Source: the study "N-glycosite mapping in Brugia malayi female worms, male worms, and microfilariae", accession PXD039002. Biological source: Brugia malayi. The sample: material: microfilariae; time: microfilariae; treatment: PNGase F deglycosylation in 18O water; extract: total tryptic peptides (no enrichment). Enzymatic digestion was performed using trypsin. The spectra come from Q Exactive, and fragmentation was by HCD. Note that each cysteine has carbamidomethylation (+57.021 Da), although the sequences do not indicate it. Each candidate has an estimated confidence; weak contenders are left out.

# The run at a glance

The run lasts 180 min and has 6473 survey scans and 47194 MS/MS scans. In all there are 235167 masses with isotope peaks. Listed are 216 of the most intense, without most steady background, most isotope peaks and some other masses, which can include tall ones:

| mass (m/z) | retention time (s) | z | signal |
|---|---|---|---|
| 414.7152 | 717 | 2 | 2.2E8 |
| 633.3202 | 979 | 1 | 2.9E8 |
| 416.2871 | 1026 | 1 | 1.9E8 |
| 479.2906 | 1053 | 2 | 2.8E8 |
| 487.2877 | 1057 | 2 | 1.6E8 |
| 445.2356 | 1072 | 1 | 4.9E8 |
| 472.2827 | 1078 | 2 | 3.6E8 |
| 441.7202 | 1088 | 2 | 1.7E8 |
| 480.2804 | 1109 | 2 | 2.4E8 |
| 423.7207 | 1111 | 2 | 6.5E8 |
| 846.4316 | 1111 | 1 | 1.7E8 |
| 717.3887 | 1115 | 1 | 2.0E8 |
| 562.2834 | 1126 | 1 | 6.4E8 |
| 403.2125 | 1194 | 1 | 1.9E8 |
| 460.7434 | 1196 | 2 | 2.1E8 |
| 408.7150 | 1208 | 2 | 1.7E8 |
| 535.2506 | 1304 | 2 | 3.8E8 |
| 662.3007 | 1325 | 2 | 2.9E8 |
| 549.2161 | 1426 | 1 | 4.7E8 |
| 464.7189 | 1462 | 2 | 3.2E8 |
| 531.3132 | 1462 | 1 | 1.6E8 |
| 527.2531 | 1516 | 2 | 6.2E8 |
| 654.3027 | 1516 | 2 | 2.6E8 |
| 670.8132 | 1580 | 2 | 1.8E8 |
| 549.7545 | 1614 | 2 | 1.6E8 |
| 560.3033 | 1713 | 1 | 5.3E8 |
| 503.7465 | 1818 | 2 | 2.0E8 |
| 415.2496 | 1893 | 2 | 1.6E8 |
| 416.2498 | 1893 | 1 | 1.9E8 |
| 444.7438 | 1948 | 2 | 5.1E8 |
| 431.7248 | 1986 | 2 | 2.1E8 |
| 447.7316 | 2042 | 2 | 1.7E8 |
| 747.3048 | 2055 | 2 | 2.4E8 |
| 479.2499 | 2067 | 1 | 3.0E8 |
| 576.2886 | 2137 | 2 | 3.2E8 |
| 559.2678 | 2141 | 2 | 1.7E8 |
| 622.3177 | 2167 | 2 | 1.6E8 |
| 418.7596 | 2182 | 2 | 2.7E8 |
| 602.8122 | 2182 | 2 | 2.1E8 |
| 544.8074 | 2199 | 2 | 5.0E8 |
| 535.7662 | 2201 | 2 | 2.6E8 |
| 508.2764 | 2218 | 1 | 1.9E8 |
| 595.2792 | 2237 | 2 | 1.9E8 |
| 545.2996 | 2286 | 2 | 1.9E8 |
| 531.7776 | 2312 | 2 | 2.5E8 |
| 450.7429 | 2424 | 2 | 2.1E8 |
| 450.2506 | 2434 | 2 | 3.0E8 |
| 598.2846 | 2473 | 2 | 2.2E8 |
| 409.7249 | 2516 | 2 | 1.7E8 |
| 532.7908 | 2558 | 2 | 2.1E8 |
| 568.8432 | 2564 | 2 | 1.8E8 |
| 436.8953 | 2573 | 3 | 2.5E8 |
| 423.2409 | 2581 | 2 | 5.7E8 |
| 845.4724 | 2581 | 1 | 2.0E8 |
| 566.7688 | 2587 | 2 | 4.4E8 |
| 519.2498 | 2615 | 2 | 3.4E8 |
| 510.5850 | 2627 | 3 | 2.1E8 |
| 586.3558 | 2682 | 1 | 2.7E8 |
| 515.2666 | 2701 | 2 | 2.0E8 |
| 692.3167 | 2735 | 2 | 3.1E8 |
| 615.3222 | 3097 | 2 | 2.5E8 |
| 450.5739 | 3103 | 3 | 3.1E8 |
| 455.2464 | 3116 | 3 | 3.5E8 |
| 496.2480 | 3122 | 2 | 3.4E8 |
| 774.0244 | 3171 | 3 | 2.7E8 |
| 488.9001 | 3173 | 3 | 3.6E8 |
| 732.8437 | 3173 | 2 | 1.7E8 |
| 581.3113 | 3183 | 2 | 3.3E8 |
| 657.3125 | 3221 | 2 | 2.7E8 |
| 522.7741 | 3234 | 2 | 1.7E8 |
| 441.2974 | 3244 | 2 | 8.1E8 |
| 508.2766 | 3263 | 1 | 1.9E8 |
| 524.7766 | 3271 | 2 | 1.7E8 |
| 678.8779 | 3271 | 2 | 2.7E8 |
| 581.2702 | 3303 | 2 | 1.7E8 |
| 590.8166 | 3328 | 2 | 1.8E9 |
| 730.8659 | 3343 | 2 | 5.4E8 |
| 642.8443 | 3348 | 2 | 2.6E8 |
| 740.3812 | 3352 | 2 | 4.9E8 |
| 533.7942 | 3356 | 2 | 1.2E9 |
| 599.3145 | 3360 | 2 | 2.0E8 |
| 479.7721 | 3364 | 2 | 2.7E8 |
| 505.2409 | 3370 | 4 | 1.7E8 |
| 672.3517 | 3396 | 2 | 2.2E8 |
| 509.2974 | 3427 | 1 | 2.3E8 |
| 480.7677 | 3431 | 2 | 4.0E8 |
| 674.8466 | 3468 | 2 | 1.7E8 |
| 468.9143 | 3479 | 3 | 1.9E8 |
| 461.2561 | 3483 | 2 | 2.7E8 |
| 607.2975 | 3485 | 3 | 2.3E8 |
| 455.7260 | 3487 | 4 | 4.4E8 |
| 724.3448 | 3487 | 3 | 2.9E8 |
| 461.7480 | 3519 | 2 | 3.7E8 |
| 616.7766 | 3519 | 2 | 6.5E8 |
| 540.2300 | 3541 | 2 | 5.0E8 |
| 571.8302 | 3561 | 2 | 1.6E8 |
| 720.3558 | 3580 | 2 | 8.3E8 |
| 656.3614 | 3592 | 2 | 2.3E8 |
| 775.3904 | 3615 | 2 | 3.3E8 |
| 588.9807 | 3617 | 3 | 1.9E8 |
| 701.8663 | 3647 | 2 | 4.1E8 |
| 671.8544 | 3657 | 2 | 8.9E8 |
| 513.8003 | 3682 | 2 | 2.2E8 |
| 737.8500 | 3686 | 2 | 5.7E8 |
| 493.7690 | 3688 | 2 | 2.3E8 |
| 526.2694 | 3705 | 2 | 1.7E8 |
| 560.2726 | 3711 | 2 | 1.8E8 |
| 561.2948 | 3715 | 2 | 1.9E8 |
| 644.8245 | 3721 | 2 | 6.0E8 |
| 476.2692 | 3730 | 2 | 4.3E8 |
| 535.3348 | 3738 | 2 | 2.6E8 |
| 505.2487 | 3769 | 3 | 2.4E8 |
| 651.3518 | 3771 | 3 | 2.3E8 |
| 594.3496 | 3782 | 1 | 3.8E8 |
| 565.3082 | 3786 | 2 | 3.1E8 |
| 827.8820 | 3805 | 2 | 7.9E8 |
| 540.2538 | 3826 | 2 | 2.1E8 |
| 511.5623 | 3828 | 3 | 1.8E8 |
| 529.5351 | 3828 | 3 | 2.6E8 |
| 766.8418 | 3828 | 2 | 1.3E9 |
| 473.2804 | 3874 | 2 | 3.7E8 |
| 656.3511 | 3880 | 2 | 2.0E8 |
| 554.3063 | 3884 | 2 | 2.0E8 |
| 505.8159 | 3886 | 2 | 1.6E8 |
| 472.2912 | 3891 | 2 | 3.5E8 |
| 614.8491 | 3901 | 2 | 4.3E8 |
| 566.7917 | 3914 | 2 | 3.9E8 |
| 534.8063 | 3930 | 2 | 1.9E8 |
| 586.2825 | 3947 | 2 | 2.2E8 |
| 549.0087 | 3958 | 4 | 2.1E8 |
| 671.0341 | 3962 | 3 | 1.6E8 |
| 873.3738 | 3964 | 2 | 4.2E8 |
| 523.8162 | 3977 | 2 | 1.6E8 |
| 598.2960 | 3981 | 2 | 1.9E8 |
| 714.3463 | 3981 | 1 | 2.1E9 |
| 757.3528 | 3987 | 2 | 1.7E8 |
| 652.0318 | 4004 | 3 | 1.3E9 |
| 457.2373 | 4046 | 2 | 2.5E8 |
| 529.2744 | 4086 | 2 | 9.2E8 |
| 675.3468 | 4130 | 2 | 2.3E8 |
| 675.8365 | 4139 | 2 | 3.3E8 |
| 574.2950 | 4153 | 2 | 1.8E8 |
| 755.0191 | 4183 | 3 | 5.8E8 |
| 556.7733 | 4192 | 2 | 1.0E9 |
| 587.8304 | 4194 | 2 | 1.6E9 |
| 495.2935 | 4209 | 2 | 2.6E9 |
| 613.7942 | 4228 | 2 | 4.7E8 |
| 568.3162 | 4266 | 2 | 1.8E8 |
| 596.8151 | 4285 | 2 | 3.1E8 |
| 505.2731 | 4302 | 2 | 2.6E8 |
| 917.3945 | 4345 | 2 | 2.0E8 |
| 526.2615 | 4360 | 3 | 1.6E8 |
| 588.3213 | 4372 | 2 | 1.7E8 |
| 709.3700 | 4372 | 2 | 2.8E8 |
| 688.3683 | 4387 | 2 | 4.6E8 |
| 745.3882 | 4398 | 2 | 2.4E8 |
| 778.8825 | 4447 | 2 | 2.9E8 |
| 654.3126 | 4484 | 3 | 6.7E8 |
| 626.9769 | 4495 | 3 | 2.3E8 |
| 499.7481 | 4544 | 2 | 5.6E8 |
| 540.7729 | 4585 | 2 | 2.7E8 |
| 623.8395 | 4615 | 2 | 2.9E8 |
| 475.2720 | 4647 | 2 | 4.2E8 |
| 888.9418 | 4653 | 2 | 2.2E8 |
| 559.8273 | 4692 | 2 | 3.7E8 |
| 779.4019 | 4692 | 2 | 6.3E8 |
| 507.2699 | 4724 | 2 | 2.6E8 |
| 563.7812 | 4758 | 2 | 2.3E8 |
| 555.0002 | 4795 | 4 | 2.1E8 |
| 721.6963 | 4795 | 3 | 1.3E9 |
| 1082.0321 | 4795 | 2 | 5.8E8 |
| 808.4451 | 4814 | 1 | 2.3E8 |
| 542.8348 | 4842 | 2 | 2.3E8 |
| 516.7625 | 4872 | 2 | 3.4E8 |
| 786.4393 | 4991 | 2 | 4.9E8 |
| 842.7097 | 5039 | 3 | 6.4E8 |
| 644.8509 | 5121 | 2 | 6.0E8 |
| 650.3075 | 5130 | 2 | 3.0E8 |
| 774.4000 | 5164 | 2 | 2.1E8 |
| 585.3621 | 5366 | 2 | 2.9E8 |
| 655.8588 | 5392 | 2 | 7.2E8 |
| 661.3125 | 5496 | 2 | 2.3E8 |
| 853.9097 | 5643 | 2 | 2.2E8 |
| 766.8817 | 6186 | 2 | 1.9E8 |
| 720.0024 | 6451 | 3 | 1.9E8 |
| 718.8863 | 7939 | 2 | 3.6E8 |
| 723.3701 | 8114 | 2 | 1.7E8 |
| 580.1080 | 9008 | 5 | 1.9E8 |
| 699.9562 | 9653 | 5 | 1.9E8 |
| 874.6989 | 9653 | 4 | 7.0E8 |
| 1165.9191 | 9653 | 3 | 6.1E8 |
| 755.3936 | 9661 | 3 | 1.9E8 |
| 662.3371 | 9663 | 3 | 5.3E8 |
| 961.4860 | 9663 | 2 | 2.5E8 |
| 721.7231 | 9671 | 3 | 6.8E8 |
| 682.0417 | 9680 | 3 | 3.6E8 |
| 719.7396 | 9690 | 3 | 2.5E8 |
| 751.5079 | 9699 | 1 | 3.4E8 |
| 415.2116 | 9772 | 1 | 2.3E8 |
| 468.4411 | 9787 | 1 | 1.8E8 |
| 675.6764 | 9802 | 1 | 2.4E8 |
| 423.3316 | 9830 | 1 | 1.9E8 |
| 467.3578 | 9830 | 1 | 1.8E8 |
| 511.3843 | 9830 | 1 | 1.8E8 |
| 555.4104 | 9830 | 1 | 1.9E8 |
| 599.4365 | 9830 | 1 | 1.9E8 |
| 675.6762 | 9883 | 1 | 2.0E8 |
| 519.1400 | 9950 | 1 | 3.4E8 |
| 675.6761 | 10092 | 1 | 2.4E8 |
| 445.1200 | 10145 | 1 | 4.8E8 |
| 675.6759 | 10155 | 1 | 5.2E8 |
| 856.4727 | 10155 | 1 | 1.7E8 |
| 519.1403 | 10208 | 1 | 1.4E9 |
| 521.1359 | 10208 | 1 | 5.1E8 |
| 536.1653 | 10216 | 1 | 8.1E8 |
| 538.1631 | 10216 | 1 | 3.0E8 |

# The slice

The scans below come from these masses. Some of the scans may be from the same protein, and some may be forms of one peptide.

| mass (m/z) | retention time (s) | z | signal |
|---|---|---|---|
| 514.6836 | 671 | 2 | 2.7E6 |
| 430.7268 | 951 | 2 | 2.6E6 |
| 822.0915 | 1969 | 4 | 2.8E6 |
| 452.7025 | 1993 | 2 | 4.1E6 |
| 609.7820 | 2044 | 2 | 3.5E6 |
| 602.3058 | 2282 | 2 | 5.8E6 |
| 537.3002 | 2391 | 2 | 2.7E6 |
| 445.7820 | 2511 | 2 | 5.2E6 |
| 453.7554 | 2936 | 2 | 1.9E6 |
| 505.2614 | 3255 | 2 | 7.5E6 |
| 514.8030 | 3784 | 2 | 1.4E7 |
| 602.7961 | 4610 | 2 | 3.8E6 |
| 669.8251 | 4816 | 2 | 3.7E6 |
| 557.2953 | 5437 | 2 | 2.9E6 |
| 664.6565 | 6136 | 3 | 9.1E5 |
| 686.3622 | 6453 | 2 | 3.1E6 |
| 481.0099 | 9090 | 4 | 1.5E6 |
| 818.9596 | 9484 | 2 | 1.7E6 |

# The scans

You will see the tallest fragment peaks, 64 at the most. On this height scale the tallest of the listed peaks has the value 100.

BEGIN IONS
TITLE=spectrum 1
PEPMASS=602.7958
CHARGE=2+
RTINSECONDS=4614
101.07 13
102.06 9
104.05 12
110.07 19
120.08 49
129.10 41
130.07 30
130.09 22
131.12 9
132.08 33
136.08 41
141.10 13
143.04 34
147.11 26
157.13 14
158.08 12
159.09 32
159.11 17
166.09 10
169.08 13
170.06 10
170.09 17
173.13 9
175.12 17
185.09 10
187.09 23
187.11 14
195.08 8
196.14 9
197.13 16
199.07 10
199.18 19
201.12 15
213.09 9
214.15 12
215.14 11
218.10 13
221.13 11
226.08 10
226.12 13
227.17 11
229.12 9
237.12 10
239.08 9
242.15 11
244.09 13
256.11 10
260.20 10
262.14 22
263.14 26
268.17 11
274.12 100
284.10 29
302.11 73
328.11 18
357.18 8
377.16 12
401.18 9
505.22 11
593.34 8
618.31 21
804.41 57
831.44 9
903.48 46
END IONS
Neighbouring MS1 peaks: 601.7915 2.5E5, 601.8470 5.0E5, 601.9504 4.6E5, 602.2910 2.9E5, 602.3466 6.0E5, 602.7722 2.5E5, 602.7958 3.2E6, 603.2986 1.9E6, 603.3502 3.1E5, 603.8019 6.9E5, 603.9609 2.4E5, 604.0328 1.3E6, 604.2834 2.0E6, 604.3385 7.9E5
Fragment annotation: 147.11 -> y1 +K | 262.14 -> y2 +D | 377.16 -> y3 +D | 505.22 -> y4 +Q | 618.31 -> y5 +I | 804.41 -> y7 +SV | 903.48 -> y8 +V | 302.11 -> b2 +DW | 401.18 -> b3 +V | 129.10 -> y1-H2O | 130.09 -> y1-NH3 | 284.10 -> b2-H2O | 274.12 -> a2 | 357.18 -> int(IQD) | 101.07 -> Imm-Q | 159.09 -> Imm-W
Proposed peptide: DWVSVIQDDK (high)

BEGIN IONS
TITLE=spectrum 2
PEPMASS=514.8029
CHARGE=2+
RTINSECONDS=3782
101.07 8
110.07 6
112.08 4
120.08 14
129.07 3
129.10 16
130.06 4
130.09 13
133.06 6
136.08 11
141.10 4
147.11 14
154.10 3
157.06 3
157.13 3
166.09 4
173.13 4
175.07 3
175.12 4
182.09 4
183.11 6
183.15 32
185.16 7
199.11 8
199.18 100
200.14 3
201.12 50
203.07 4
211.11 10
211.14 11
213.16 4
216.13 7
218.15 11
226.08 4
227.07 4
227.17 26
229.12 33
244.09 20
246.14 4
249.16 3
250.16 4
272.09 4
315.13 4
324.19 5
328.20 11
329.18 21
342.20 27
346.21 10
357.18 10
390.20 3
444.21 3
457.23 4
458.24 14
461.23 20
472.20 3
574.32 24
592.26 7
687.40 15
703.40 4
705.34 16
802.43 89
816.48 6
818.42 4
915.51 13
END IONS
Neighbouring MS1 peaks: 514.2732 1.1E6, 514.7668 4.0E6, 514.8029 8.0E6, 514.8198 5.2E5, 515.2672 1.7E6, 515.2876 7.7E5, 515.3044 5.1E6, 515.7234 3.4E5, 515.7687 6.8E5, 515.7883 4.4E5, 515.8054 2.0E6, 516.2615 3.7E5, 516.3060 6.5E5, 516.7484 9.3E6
Fragment annotation: 147.11 -> y1 +K | 218.15 -> y2 +A | 346.21 -> y3 +Q | 461.23 -> y4 +D | 574.32 -> y5 +I | 687.40 -> y6 +I | 802.43 -> y7 +D | 915.51 -> y8 +I | 227.17 -> b2 +II | 342.20 -> b3 +D | 129.10 -> y1-H2O | 130.09 -> y1-NH3 | 200.14 -> y2-H2O | 201.12 -> y2-NH3 | 328.20 -> y3-H2O | 329.18 -> y3-NH3 | 444.21 -> y4-NH3 | 324.19 -> b3-H2O | 199.18 -> a2 | 229.12 -> int(ID) | 244.09 -> int(DQ) | 315.13 -> int(DQA) | 357.18 -> int(IDQ) | 457.23 -> int(DIID) | 101.07 -> Imm-Q
Proposed peptide: IIDIIDQAK (high)

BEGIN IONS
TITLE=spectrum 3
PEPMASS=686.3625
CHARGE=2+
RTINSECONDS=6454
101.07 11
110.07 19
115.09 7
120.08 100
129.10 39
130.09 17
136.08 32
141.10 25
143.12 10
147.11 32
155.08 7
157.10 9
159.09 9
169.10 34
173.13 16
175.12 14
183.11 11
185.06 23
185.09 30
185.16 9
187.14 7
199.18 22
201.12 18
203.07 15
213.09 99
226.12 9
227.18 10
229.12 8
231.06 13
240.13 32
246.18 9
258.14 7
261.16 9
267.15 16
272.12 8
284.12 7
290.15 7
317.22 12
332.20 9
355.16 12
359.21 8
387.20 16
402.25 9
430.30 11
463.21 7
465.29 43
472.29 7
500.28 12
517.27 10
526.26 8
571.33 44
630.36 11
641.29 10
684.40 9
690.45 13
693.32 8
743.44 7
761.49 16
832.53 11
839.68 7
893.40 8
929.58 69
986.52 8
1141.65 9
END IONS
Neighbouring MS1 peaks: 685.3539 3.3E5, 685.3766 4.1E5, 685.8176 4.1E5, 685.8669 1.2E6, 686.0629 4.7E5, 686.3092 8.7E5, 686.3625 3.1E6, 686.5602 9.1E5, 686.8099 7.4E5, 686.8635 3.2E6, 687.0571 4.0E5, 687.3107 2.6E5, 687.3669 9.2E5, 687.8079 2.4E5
Fragment annotation: 147.11 -> y1 +K | 246.18 -> y2 +V | 317.22 -> y3 +A | 430.30 -> y4 +L | 690.45 -> y6 +FL | 761.49 -> y7 +A | 832.53 -> y8 +A | 929.58 -> y9 +P | 465.29 -> y9(2+) | 1141.65 -> y11 +PD | 571.33 -> y11(2+) | 231.06 -> b2 +DD | 129.10 -> y1-H2O | 130.09 -> y1-NH3 | 203.07 -> a2 | 240.13 -> int(PAA) | 284.12 -> int(DPA) | 290.15 -> int(AAF) | 332.20 -> int(AFL) | 355.16 -> int(DPAA) | 387.20 -> int(PAAF) | 500.28 -> int(PAAFL) | 120.08 -> Imm-F
Proposed peptide: DDPDPAAFLLAVK (high)
Likely also present: GVDLDQLLDLNR (2+, m/z 685.87): 157.10 -> b2 | 175.12 -> y1 | 272.12 -> b3 | 402.25 -> y3 | 517.27 -> y4 | 630.36 -> y5 | 743.44 -> y6 | 986.52 -> y8

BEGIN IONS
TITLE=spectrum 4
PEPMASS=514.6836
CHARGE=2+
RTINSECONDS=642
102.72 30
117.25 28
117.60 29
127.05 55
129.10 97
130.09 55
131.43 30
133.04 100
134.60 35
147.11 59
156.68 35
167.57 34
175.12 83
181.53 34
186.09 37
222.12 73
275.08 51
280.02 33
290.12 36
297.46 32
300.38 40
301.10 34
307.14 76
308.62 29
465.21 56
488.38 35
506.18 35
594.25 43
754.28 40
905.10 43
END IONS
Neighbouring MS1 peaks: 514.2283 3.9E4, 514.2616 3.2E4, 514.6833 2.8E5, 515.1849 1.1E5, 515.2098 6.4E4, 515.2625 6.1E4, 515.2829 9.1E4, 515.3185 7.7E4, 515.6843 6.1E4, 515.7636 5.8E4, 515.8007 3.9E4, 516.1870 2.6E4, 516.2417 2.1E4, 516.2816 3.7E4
Fragment annotation: none
Proposed peptide: unidentified

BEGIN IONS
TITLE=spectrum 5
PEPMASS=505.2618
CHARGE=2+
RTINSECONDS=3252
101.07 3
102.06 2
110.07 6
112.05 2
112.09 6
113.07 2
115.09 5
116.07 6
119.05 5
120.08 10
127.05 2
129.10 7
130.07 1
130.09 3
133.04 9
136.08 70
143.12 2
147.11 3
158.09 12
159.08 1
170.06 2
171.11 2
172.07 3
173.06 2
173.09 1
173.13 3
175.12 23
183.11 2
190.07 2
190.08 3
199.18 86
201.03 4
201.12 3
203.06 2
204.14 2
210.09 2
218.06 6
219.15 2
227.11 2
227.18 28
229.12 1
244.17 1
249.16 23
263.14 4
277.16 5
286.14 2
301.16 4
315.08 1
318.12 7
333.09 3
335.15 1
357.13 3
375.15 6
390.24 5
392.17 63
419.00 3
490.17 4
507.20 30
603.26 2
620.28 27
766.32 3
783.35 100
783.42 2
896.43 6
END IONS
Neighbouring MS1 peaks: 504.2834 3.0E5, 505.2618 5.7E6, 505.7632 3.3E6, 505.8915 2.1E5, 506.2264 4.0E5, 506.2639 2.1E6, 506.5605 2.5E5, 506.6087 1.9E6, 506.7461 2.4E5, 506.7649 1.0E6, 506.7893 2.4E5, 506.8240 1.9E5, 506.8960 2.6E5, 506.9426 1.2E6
Fragment annotation: 175.12 -> y1 +R | 335.15 -> y2 +C | 392.17 -> y3 +G | 507.20 -> y4 +D | 620.28 -> y5 +L | 783.35 -> y6 +Y | 896.43 -> y7 +I | 227.18 -> b2 +LI | 390.24 -> b3 +Y | 158.09 -> y1-NH3 | 318.12 -> y2-NH3 | 375.15 -> y3-NH3 | 490.17 -> y4-NH3 | 603.26 -> y5-NH3 | 766.32 -> y6-NH3 | 199.18 -> a2 | 173.06 -> int(DG) | 190.07 -> int(GC-CO) | 201.12 -> int(LD-CO) | 218.06 -> int(GC) | 229.12 -> int(LD) | 249.16 -> int(IY-CO) | 277.16 -> int(IY) | 286.14 -> int(LDG) | 333.09 -> int(DGC) | 112.09 -> Imm-R-NH3 | 133.04 -> Imm-C(cam) | 136.08 -> Imm-Y
Proposed peptide: LIYLDGCR (high)

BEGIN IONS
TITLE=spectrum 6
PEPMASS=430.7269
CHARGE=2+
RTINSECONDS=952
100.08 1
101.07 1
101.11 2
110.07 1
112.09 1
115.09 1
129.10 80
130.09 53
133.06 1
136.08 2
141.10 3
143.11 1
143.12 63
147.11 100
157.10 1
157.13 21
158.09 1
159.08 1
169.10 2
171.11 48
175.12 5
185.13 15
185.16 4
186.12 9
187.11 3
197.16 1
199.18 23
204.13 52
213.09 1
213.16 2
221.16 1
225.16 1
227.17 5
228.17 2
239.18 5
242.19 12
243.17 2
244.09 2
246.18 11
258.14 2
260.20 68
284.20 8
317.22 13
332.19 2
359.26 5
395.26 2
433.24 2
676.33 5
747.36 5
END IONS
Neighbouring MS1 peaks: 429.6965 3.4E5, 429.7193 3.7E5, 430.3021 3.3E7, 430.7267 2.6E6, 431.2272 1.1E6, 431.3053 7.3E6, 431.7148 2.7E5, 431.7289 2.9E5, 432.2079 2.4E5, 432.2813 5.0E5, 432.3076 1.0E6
Fragment annotation: 147.11 -> y1 +K | 332.19 -> y3 +GQ | 433.24 -> y4 +T | 676.33 -> y6 +DQ | 747.36 -> y7 +A | 185.13 -> b2 +LA | 129.10 -> y1-H2O | 130.09 -> y1-NH3 | 258.14 -> y2-NH3 | 157.13 -> a2 | 101.07 -> Imm-Q | 101.11 -> Imm-K
Proposed peptide: LADQTGQK (fairly high)

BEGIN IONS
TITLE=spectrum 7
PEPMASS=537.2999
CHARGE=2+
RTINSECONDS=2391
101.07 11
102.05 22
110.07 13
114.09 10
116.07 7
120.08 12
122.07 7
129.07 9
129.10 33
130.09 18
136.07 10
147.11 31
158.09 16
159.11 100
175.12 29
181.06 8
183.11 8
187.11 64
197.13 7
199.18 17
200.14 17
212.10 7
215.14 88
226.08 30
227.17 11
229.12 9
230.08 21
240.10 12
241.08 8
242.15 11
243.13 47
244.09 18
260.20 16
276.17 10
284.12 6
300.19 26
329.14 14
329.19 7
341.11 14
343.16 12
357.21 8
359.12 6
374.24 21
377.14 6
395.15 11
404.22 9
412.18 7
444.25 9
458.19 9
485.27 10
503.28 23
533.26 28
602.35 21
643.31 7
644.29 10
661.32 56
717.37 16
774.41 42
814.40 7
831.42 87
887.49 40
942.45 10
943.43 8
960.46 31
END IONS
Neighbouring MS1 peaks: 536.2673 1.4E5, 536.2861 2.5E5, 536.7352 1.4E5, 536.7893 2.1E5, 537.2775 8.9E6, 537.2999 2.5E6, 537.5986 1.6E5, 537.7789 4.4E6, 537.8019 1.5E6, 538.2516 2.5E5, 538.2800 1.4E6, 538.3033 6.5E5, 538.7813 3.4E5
Fragment annotation: 175.12 -> y1 +R | 276.17 -> y2 +T | 404.22 -> y3 +Q | 533.26 -> y4 +E | 661.32 -> y5 +Q | 774.41 -> y6 +L | 887.49 -> y7 +L | 444.25 -> y7(2+) | 187.11 -> b2 +SV | 300.19 -> b3 +L | 158.09 -> y1-NH3 | 643.31 -> y5-H2O | 644.29 -> y5-NH3 | 485.27 -> y8-NH3(2+) | 159.11 -> a2 | 101.07 -> Imm-Q | 102.05 -> Imm-E
Proposed peptide: SVLLQEQTR (high)
Likely also present: IENDVENLK (2+, m/z 537.28): 147.11 -> y1 | 243.13 -> b2 | 260.20 -> y2 | 374.24 -> y3 | 503.28 -> y4 | 602.35 -> y5 | 717.37 -> y6 | 831.42 -> y7 | 960.46 -> y8

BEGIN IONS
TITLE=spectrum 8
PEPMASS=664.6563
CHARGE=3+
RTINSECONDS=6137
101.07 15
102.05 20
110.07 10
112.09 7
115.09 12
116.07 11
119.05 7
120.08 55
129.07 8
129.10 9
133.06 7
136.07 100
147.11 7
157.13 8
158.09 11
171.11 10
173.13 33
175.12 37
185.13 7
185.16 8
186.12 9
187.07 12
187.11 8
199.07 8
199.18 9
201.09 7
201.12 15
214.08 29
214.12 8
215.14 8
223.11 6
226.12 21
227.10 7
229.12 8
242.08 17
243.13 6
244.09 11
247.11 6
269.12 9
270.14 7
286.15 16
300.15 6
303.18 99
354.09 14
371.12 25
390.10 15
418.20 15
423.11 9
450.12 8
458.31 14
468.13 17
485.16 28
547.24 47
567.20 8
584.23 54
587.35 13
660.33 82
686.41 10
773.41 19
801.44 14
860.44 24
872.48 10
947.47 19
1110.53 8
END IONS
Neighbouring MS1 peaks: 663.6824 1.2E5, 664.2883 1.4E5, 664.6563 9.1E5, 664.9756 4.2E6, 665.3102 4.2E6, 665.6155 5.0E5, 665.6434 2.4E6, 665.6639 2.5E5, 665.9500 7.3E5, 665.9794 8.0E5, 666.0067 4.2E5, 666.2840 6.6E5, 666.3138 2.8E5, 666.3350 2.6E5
Fragment annotation: 175.12 -> y1 +R | 458.31 -> y4 +ALV | 587.35 -> y5 +E | 686.41 -> y6 +V | 801.44 -> y7 +D | 872.48 -> y8 +A | 158.09 -> y1-NH3 | 199.07 -> b2-H2O | 102.05 -> a1 | 101.07 -> Imm-Q | 112.09 -> Imm-R-NH3 | 120.08 -> Imm-F
Proposed peptide: ESLDPQSSEFADVEALVR (fairly high)

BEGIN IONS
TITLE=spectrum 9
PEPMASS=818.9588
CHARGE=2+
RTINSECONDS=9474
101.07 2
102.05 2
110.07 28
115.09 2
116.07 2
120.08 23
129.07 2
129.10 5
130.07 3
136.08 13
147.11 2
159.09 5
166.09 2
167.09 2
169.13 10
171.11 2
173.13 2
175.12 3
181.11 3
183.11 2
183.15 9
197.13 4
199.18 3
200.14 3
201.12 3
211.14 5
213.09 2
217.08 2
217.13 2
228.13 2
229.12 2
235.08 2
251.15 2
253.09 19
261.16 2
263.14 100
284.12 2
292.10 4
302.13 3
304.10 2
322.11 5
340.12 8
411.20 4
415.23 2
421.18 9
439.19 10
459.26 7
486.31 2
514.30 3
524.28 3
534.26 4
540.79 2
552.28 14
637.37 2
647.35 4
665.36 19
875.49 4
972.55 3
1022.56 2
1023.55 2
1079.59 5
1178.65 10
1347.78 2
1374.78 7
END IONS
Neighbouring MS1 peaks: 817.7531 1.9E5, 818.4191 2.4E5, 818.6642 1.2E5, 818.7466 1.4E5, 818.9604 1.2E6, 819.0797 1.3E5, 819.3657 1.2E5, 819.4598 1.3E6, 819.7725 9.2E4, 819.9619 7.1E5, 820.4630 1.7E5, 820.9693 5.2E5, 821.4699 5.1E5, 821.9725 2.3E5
Fragment annotation: 166.09 -> y1 +F | 263.14 -> y2 +P | 459.26 -> y4 +PV | 972.55 -> y9 | 253.09 -> b2 +HD | 340.12 -> b3 +S | 439.19 -> b4 +V | 552.28 -> b5 +I | 665.36 -> b6 +L | 875.49 -> b8 +PI | 1022.56 -> b9 +F | 1079.59 -> b10 +G | 1178.65 -> b11 +V | 1374.78 -> b13 +PV | 235.08 -> b2-H2O | 322.11 -> b3-H2O | 421.18 -> b4-H2O | 534.26 -> b5-H2O | 647.35 -> b6-H2O | 411.20 -> a4 | 524.28 -> a5 | 637.37 -> a6 | 169.13 -> int(VP-CO) | 183.15 -> int(LP-CO) | 197.13 -> int(VP) | 211.14 -> int(LP) | 261.16 -> int(IF) | 284.12 -> int(DSV-H2O) | 302.13 -> int(DSV) | 415.23 -> int(PIFG) | 514.30 -> int(PIFGV) | 110.07 -> Imm-H | 120.08 -> Imm-F
Proposed peptide: HDSVILPIFGVPVPF (high)

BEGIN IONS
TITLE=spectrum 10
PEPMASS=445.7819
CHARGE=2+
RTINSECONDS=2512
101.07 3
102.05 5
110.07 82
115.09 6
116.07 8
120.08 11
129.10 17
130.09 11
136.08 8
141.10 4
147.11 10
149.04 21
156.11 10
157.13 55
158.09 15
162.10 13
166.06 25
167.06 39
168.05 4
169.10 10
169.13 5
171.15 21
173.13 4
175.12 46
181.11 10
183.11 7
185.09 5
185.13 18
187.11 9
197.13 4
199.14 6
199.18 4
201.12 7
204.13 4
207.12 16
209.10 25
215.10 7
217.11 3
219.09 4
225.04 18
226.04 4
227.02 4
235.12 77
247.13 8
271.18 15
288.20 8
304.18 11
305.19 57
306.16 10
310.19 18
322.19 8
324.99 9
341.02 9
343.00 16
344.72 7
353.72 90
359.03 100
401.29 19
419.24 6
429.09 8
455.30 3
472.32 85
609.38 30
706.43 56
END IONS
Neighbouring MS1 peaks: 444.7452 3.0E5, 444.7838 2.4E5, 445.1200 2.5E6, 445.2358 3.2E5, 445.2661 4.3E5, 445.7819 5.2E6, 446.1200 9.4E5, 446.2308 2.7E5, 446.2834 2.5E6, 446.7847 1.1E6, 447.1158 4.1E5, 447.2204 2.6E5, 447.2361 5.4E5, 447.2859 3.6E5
Fragment annotation: none
Proposed peptide: no peptide assigned

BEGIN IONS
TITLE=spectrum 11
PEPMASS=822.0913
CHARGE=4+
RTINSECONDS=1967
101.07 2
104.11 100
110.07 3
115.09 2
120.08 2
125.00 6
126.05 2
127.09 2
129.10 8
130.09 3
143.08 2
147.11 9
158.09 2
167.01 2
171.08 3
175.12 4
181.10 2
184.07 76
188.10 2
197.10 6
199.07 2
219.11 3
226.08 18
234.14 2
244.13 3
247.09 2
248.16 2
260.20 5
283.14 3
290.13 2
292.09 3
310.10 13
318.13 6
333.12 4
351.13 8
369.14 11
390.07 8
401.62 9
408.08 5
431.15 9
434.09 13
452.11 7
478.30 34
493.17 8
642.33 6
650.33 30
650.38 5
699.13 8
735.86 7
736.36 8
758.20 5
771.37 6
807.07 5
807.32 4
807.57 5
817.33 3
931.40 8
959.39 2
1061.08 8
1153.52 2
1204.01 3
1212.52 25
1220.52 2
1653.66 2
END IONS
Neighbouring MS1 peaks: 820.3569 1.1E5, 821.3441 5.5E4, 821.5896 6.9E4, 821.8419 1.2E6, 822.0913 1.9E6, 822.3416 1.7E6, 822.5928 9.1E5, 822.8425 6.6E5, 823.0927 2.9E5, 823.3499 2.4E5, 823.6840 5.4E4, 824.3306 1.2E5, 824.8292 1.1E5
Fragment annotation: none
Proposed peptide: unassigned

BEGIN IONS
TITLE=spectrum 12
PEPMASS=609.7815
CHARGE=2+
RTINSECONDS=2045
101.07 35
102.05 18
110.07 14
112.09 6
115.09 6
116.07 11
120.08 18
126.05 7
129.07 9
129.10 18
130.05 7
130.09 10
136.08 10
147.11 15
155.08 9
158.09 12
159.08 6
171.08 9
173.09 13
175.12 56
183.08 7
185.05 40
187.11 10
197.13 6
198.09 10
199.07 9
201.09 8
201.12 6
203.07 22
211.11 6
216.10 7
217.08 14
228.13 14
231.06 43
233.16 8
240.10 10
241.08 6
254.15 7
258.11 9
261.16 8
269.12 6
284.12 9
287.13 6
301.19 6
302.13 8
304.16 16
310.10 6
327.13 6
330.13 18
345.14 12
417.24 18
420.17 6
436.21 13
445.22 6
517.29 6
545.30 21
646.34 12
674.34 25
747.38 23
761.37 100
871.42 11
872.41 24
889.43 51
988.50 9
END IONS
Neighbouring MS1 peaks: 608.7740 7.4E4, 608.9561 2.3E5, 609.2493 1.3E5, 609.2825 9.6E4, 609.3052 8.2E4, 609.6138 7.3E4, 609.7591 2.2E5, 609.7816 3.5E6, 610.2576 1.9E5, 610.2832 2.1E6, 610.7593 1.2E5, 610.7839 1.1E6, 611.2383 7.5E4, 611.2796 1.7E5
Fragment annotation: 175.12 -> y1 +R | 304.16 -> y2 +E | 417.24 -> y3 +L | 545.30 -> y4 +Q | 674.34 -> y5 +E | 761.37 -> y6 +S | 889.43 -> y7 +Q | 445.22 -> y7(2+) | 988.50 -> y8 +V | 231.06 -> b2 +DD | 330.13 -> b3 +V | 158.09 -> y1-NH3 | 287.13 -> y2-NH3 | 871.42 -> y7-H2O | 872.41 -> y7-NH3 | 436.21 -> y7-H2O(2+) | 203.07 -> a2 | 302.13 -> a3 | 198.09 -> int(QS-H2O) | 199.07 -> int(SE-H2O) | 216.10 -> int(QS) | 217.08 -> int(SE) | 228.13 -> int(VQ) | 240.10 -> int(EQ-H2O) | 258.11 -> int(EQ) | 327.13 -> int(QSE-H2O) | 345.14 -> int(QSE) | 101.07 -> Imm-Q | 102.05 -> Imm-E | 112.09 -> Imm-R-NH3
Proposed peptide: DDVQSEQLER (high)

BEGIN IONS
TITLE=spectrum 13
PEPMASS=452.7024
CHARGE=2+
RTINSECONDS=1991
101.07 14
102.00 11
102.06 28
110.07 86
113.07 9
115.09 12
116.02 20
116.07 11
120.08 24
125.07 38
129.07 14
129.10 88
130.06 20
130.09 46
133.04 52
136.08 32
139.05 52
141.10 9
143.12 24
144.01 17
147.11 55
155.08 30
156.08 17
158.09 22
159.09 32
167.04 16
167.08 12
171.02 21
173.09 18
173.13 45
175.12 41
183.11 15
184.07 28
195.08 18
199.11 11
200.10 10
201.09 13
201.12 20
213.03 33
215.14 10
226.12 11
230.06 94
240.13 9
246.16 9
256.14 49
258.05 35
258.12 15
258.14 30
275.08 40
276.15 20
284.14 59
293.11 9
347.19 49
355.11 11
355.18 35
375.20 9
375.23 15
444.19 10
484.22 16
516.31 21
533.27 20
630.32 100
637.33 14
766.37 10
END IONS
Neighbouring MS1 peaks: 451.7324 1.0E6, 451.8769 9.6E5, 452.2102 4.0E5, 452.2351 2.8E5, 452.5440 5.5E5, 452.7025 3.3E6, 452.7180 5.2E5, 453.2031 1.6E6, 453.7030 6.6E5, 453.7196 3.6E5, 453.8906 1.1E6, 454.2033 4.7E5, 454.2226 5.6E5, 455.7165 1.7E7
Fragment annotation: 147.11 -> y1 +K | 276.15 -> y2 +E | 347.19 -> y3 +A | 533.27 -> y4 +W | 630.32 -> y5 +P | 275.08 -> b2 +CN | 129.10 -> y1-H2O | 130.09 -> y1-NH3 | 258.14 -> y2-H2O | 258.05 -> b2-NH3 | 355.11 -> b3-NH3 | 133.04 -> a1 | 444.19 -> prec-NH3(2+) | 355.18 -> int(PWA) | 484.22 -> int(PWAE) | 102.06 -> Imm-E | 159.09 -> Imm-W
Proposed peptide: CNPWAEK (high)

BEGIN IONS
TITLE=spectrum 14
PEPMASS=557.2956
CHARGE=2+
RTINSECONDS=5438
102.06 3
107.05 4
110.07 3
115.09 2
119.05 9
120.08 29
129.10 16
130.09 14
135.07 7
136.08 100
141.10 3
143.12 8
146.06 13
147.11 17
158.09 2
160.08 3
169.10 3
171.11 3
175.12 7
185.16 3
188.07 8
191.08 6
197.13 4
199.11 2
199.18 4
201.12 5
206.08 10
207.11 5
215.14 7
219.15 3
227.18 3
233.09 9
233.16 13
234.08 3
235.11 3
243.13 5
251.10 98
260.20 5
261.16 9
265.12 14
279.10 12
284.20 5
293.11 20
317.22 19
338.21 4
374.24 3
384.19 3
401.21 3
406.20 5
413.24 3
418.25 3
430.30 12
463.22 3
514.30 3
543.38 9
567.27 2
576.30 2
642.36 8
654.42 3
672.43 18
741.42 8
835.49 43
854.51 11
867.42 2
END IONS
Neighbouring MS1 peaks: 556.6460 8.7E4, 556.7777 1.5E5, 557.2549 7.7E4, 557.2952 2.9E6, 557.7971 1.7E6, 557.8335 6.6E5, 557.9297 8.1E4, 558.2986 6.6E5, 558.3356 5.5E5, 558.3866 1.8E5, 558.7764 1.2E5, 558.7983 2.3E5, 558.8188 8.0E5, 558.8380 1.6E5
Fragment annotation: 147.11 -> y1 +K | 260.20 -> y2 +L | 317.22 -> y3 +G | 430.30 -> y4 +L | 543.38 -> y5 +I | 672.43 -> y6 +E | 835.49 -> y7 +Y | 418.25 -> y7(2+) | 279.10 -> b2 +DY | 129.10 -> y1-H2O | 130.09 -> y1-NH3 | 654.42 -> y6-H2O | 251.10 -> a2 | 143.12 -> int(LG-CO) | 171.11 -> int(LG) | 199.18 -> int(IL-CO) | 215.14 -> int(EI-CO) | 227.18 -> int(IL) | 243.13 -> int(EI) | 265.12 -> int(YE-CO) | 284.20 -> int(ILG) | 293.11 -> int(YE) | 406.20 -> int(YEI) | 413.24 -> int(EILG) | 102.06 -> Imm-E | 136.08 -> Imm-Y
Proposed peptide: DYYEILGLK (high)

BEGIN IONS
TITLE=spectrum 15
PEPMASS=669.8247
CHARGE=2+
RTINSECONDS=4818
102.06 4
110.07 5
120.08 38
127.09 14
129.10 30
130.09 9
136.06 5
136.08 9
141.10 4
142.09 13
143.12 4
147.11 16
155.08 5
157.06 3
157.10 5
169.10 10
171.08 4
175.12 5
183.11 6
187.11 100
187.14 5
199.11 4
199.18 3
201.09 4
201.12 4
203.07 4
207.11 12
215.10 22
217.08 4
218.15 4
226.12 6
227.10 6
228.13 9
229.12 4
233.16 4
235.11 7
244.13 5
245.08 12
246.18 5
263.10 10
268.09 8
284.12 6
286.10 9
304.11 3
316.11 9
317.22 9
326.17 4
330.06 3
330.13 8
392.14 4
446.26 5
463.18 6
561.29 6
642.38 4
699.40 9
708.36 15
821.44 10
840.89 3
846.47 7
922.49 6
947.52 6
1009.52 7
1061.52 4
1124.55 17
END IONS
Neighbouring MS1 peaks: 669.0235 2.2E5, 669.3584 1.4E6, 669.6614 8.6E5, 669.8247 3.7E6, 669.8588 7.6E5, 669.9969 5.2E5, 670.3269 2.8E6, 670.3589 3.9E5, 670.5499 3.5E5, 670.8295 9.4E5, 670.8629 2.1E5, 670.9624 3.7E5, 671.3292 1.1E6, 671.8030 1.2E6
Fragment annotation: 147.11 -> y1 +K | 246.18 -> y2 +V | 317.22 -> y3 +A | 446.26 -> y4 +E | 561.29 -> y5 +D | 708.36 -> y6 +F | 821.44 -> y7 +L | 922.49 -> y8 +T | 1009.52 -> y9 +S | 1124.55 -> y10 +D | 215.10 -> b2 +DV | 330.13 -> b3 +D | 129.10 -> y1-H2O | 130.09 -> y1-NH3 | 187.11 -> a2 | 201.09 -> int(EA) | 203.07 -> int(DS) | 217.08 -> int(DE-CO) | 235.11 -> int(FD-CO) | 245.08 -> int(DE) | 263.10 -> int(FD) | 286.10 -> int(DST-H2O) | 304.11 -> int(DST) | 316.11 -> int(DEA) | 392.14 -> int(FDE) | 463.18 -> int(FDEA) | 102.06 -> Imm-E | 120.08 -> Imm-F
Proposed peptide: DVDSTLFDEAVK (high)

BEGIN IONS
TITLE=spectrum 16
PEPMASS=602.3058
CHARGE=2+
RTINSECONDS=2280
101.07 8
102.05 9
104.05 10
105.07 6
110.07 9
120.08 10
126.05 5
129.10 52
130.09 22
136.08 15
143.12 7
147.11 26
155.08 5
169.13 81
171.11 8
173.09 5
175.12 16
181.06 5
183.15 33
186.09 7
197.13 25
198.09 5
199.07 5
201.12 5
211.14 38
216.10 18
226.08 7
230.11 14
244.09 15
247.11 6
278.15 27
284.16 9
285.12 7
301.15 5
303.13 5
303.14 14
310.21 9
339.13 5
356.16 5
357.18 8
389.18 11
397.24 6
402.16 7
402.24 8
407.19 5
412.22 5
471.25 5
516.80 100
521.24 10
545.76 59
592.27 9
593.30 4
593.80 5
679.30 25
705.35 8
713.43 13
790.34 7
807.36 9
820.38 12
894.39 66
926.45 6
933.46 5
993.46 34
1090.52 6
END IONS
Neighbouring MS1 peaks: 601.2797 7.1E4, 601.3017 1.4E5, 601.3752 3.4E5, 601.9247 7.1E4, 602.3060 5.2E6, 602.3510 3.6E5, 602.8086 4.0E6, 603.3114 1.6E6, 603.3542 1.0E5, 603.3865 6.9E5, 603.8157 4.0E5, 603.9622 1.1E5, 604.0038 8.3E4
Fragment annotation: 147.11 -> y1 +K | 278.15 -> y2 +M | 407.19 -> y3 +E | 521.24 -> y4 +N | 592.27 -> y5 +A | 679.30 -> y6 +S | 807.36 -> y7 +Q | 894.39 -> y8 +S | 993.46 -> y9 +V | 1090.52 -> y10 +P | 545.76 -> y10(2+) | 211.14 -> b2 +LP | 310.21 -> b3 +V | 397.24 -> b4 +S | 926.45 -> b9 | 129.10 -> y1-H2O | 130.09 -> y1-NH3 | 389.18 -> y3-H2O | 790.34 -> y7-NH3 | 183.15 -> a2 | 593.30 -> prec-H2O(2+) | 593.80 -> prec-NH3(2+) | 169.13 -> int(PV-CO) | 186.09 -> int(AN) | 197.13 -> int(PV) | 198.09 -> int(SQ-H2O) | 216.10 -> int(SQ) | 226.08 -> int(NE-H2O) | 244.09 -> int(NE) | 284.16 -> int(PVS) | 285.12 -> int(SQS-H2O) | 303.13 -> int(SQS) | 402.16 -> int(SANE) | 412.22 -> int(PVSQ) | 101.07 -> Imm-Q | 102.05 -> Imm-E | 104.05 -> Imm-M
Proposed peptide: LPVSQSANEMK (high)

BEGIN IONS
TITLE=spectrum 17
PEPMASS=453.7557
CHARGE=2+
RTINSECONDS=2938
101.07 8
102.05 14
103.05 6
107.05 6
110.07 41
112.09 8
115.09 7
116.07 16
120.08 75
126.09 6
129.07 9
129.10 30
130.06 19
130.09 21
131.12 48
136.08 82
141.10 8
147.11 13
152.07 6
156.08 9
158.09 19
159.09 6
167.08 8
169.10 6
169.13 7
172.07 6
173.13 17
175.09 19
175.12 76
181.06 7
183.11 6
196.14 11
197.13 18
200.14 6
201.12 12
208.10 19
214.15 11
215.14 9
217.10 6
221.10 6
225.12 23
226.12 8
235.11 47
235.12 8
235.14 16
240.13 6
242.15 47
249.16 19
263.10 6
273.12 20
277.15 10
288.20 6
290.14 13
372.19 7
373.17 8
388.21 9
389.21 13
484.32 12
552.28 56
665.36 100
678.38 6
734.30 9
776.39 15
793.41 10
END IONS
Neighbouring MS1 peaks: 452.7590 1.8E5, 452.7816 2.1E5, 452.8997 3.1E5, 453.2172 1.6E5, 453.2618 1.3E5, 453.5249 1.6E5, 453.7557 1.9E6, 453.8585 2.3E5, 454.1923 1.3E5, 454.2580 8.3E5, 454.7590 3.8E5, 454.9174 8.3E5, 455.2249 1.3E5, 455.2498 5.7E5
Fragment annotation: 175.12 -> y1 +R | 290.14 -> y2 +D | 389.21 -> y3 +V | 552.28 -> y4 +Y | 665.36 -> y5 +I | 242.15 -> b2 +LQ | 158.09 -> y1-NH3 | 273.12 -> y2-NH3 | 372.19 -> y3-NH3 | 776.39 -> y6-NH3 | 388.21 -> y6-H2O(2+) | 225.12 -> b2-NH3 | 214.15 -> a2 | 249.16 -> int(IY-CO) | 277.15 -> int(IY) | 101.07 -> Imm-Q | 112.09 -> Imm-R-NH3 | 136.08 -> Imm-Y
Proposed peptide: LQIYVDR (high)

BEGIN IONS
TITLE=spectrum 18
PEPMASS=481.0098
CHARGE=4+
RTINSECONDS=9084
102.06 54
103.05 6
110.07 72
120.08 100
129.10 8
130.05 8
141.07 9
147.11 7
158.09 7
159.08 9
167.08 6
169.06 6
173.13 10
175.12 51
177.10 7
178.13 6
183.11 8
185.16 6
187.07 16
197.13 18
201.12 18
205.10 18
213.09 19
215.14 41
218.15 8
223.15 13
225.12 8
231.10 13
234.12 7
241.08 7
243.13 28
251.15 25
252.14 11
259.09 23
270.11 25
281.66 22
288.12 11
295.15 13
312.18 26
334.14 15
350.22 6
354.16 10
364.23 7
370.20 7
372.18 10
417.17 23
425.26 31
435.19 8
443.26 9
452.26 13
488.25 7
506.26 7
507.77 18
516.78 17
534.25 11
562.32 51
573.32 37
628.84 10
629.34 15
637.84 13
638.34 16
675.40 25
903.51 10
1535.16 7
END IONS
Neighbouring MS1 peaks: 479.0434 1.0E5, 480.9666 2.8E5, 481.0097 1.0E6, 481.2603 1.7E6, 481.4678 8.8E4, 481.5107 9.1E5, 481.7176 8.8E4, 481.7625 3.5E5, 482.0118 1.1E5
Fragment annotation: 175.12 -> y1 +R | 312.18 -> y2 +H | 425.26 -> y3 +I | 562.32 -> y4 +H | 281.66 -> y4(2+) | 675.40 -> y5 +L | 903.51 -> y7 +EV | 452.26 -> y7(2+) | 516.78 -> y8(2+) +E | 573.32 -> y9(2+) +L | 637.84 -> y10(2+) +E | 205.10 -> b2 +FG | 334.14 -> b3 +E | 435.19 -> b4 +T | 534.25 -> b5 +V | 158.09 -> y1-NH3 | 295.15 -> y2-NH3 | 443.26 -> y7-H2O(2+) | 507.77 -> y8-H2O(2+) | 628.84 -> y10-H2O(2+) | 417.17 -> b4-H2O | 177.10 -> a2 | 506.26 -> a5 | 159.08 -> int(GE-CO) | 169.06 -> int(GE-H2O) | 173.13 -> int(TV-CO) | 183.11 -> int(TV-H2O) | 187.07 -> int(GE) | 201.12 -> int(TV) | 213.09 -> int(ET-H2O) | 215.14 -> int(LE-CO) | 223.15 -> int(LH-CO) | 225.12 -> int(LE-H2O) | 231.10 -> int(ET) | 241.08 -> int(EE-H2O) | 243.13 -> int(LE) | 251.15 -> int(LH) | 259.09 -> int(EE) | 270.11 -> int(GET-H2O) | 288.12 -> int(GET) | 350.22 -> int(VLH) | 354.16 -> int(ELE-H2O) | 364.23 -> int(LHI) | 372.18 -> int(ELE) | 102.06 -> Imm-E | 110.07 -> Imm-H | 120.08 -> Imm-F | 629.34 -> y10-H2O(2+) 13C | 638.34 -> y10(2+) 13C
Proposed peptide: FGETVLELEEVLHIHR (high)

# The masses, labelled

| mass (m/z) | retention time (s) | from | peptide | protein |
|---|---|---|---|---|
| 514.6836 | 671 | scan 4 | unassigned | - |
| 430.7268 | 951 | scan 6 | LADQTGQK | Bma-spt-16 |
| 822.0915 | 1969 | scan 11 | unassigned | - |
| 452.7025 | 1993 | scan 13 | CNPWAEK | bma-gpc-2 |
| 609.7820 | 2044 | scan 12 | DDVQSEQLER | Bma-spt-16 |
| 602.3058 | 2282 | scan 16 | LPVSQSANEMK | bma-gpc-2 |
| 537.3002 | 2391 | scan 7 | SVLLQEQTR | Bma-spt-16 |
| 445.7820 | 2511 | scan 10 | unassigned | - |
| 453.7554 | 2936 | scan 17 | LQIYVDR | Bma-spt-16 |
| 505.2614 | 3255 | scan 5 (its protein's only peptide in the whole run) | LIYLDGCR | NADH dehydrogenase [ubiquinone] 1 beta subcomplex subunit 9 (A0A0J9Y8R0) (rests on one peptide) |
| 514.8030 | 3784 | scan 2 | IIDIIDQAK | Bma-spt-16 |
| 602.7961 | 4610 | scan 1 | DWVSVIQDDK | Bm9345 (A0A0I9N898) |
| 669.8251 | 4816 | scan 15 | DVDSTLFDEAVK | Bma-rgs-3 |
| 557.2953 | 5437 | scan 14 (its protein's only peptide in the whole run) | DYYEILGLK | Bma-dnj-10 (rests on one peptide) |
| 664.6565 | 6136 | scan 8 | ESLDPQSSEFADVEALVR | Bm9345 (A0A0I9N898) |
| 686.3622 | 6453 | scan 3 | DDPDPAAFLLAVK | Bma-rgs-3 |
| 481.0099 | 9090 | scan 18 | FGETVLELEEVLHIHR | Bm9345 (A0A0I9N898) |
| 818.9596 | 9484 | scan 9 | HDSVILPIFGVPVPF | Bma-spt-16 |

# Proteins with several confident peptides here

- Scans 1, 8 and 18: 3 peptides of Bm9345 (Bm9345, A0A0I9N898). These scans cover residues 250-265, 770-787 and 1262-1271 of its 1376 residues.
- Scans 2, 6, 7, 9, 12 and 17: 6 peptides of FACT complex subunit (Bma-spt-16, A0A4E9FUN8). These scans cover residues 203-211, 462-470, 498-505, 532-538, 540-554 and 765-774 of its 1033 residues.
- Scans 3 and 15: 2 peptides of RGS domain-containing protein (Bma-rgs-3, A0A4E9FDG3). These scans cover residues 205-217 and 340-351 of its 379 residues.
- Scans 13 and 16: 2 peptides of Guanine nucleotide-binding protein subunit gamma (bma-gpc-2, A0A0J9XTI0). These scans cover residues 22-32 and 52-58 of its 64 residues.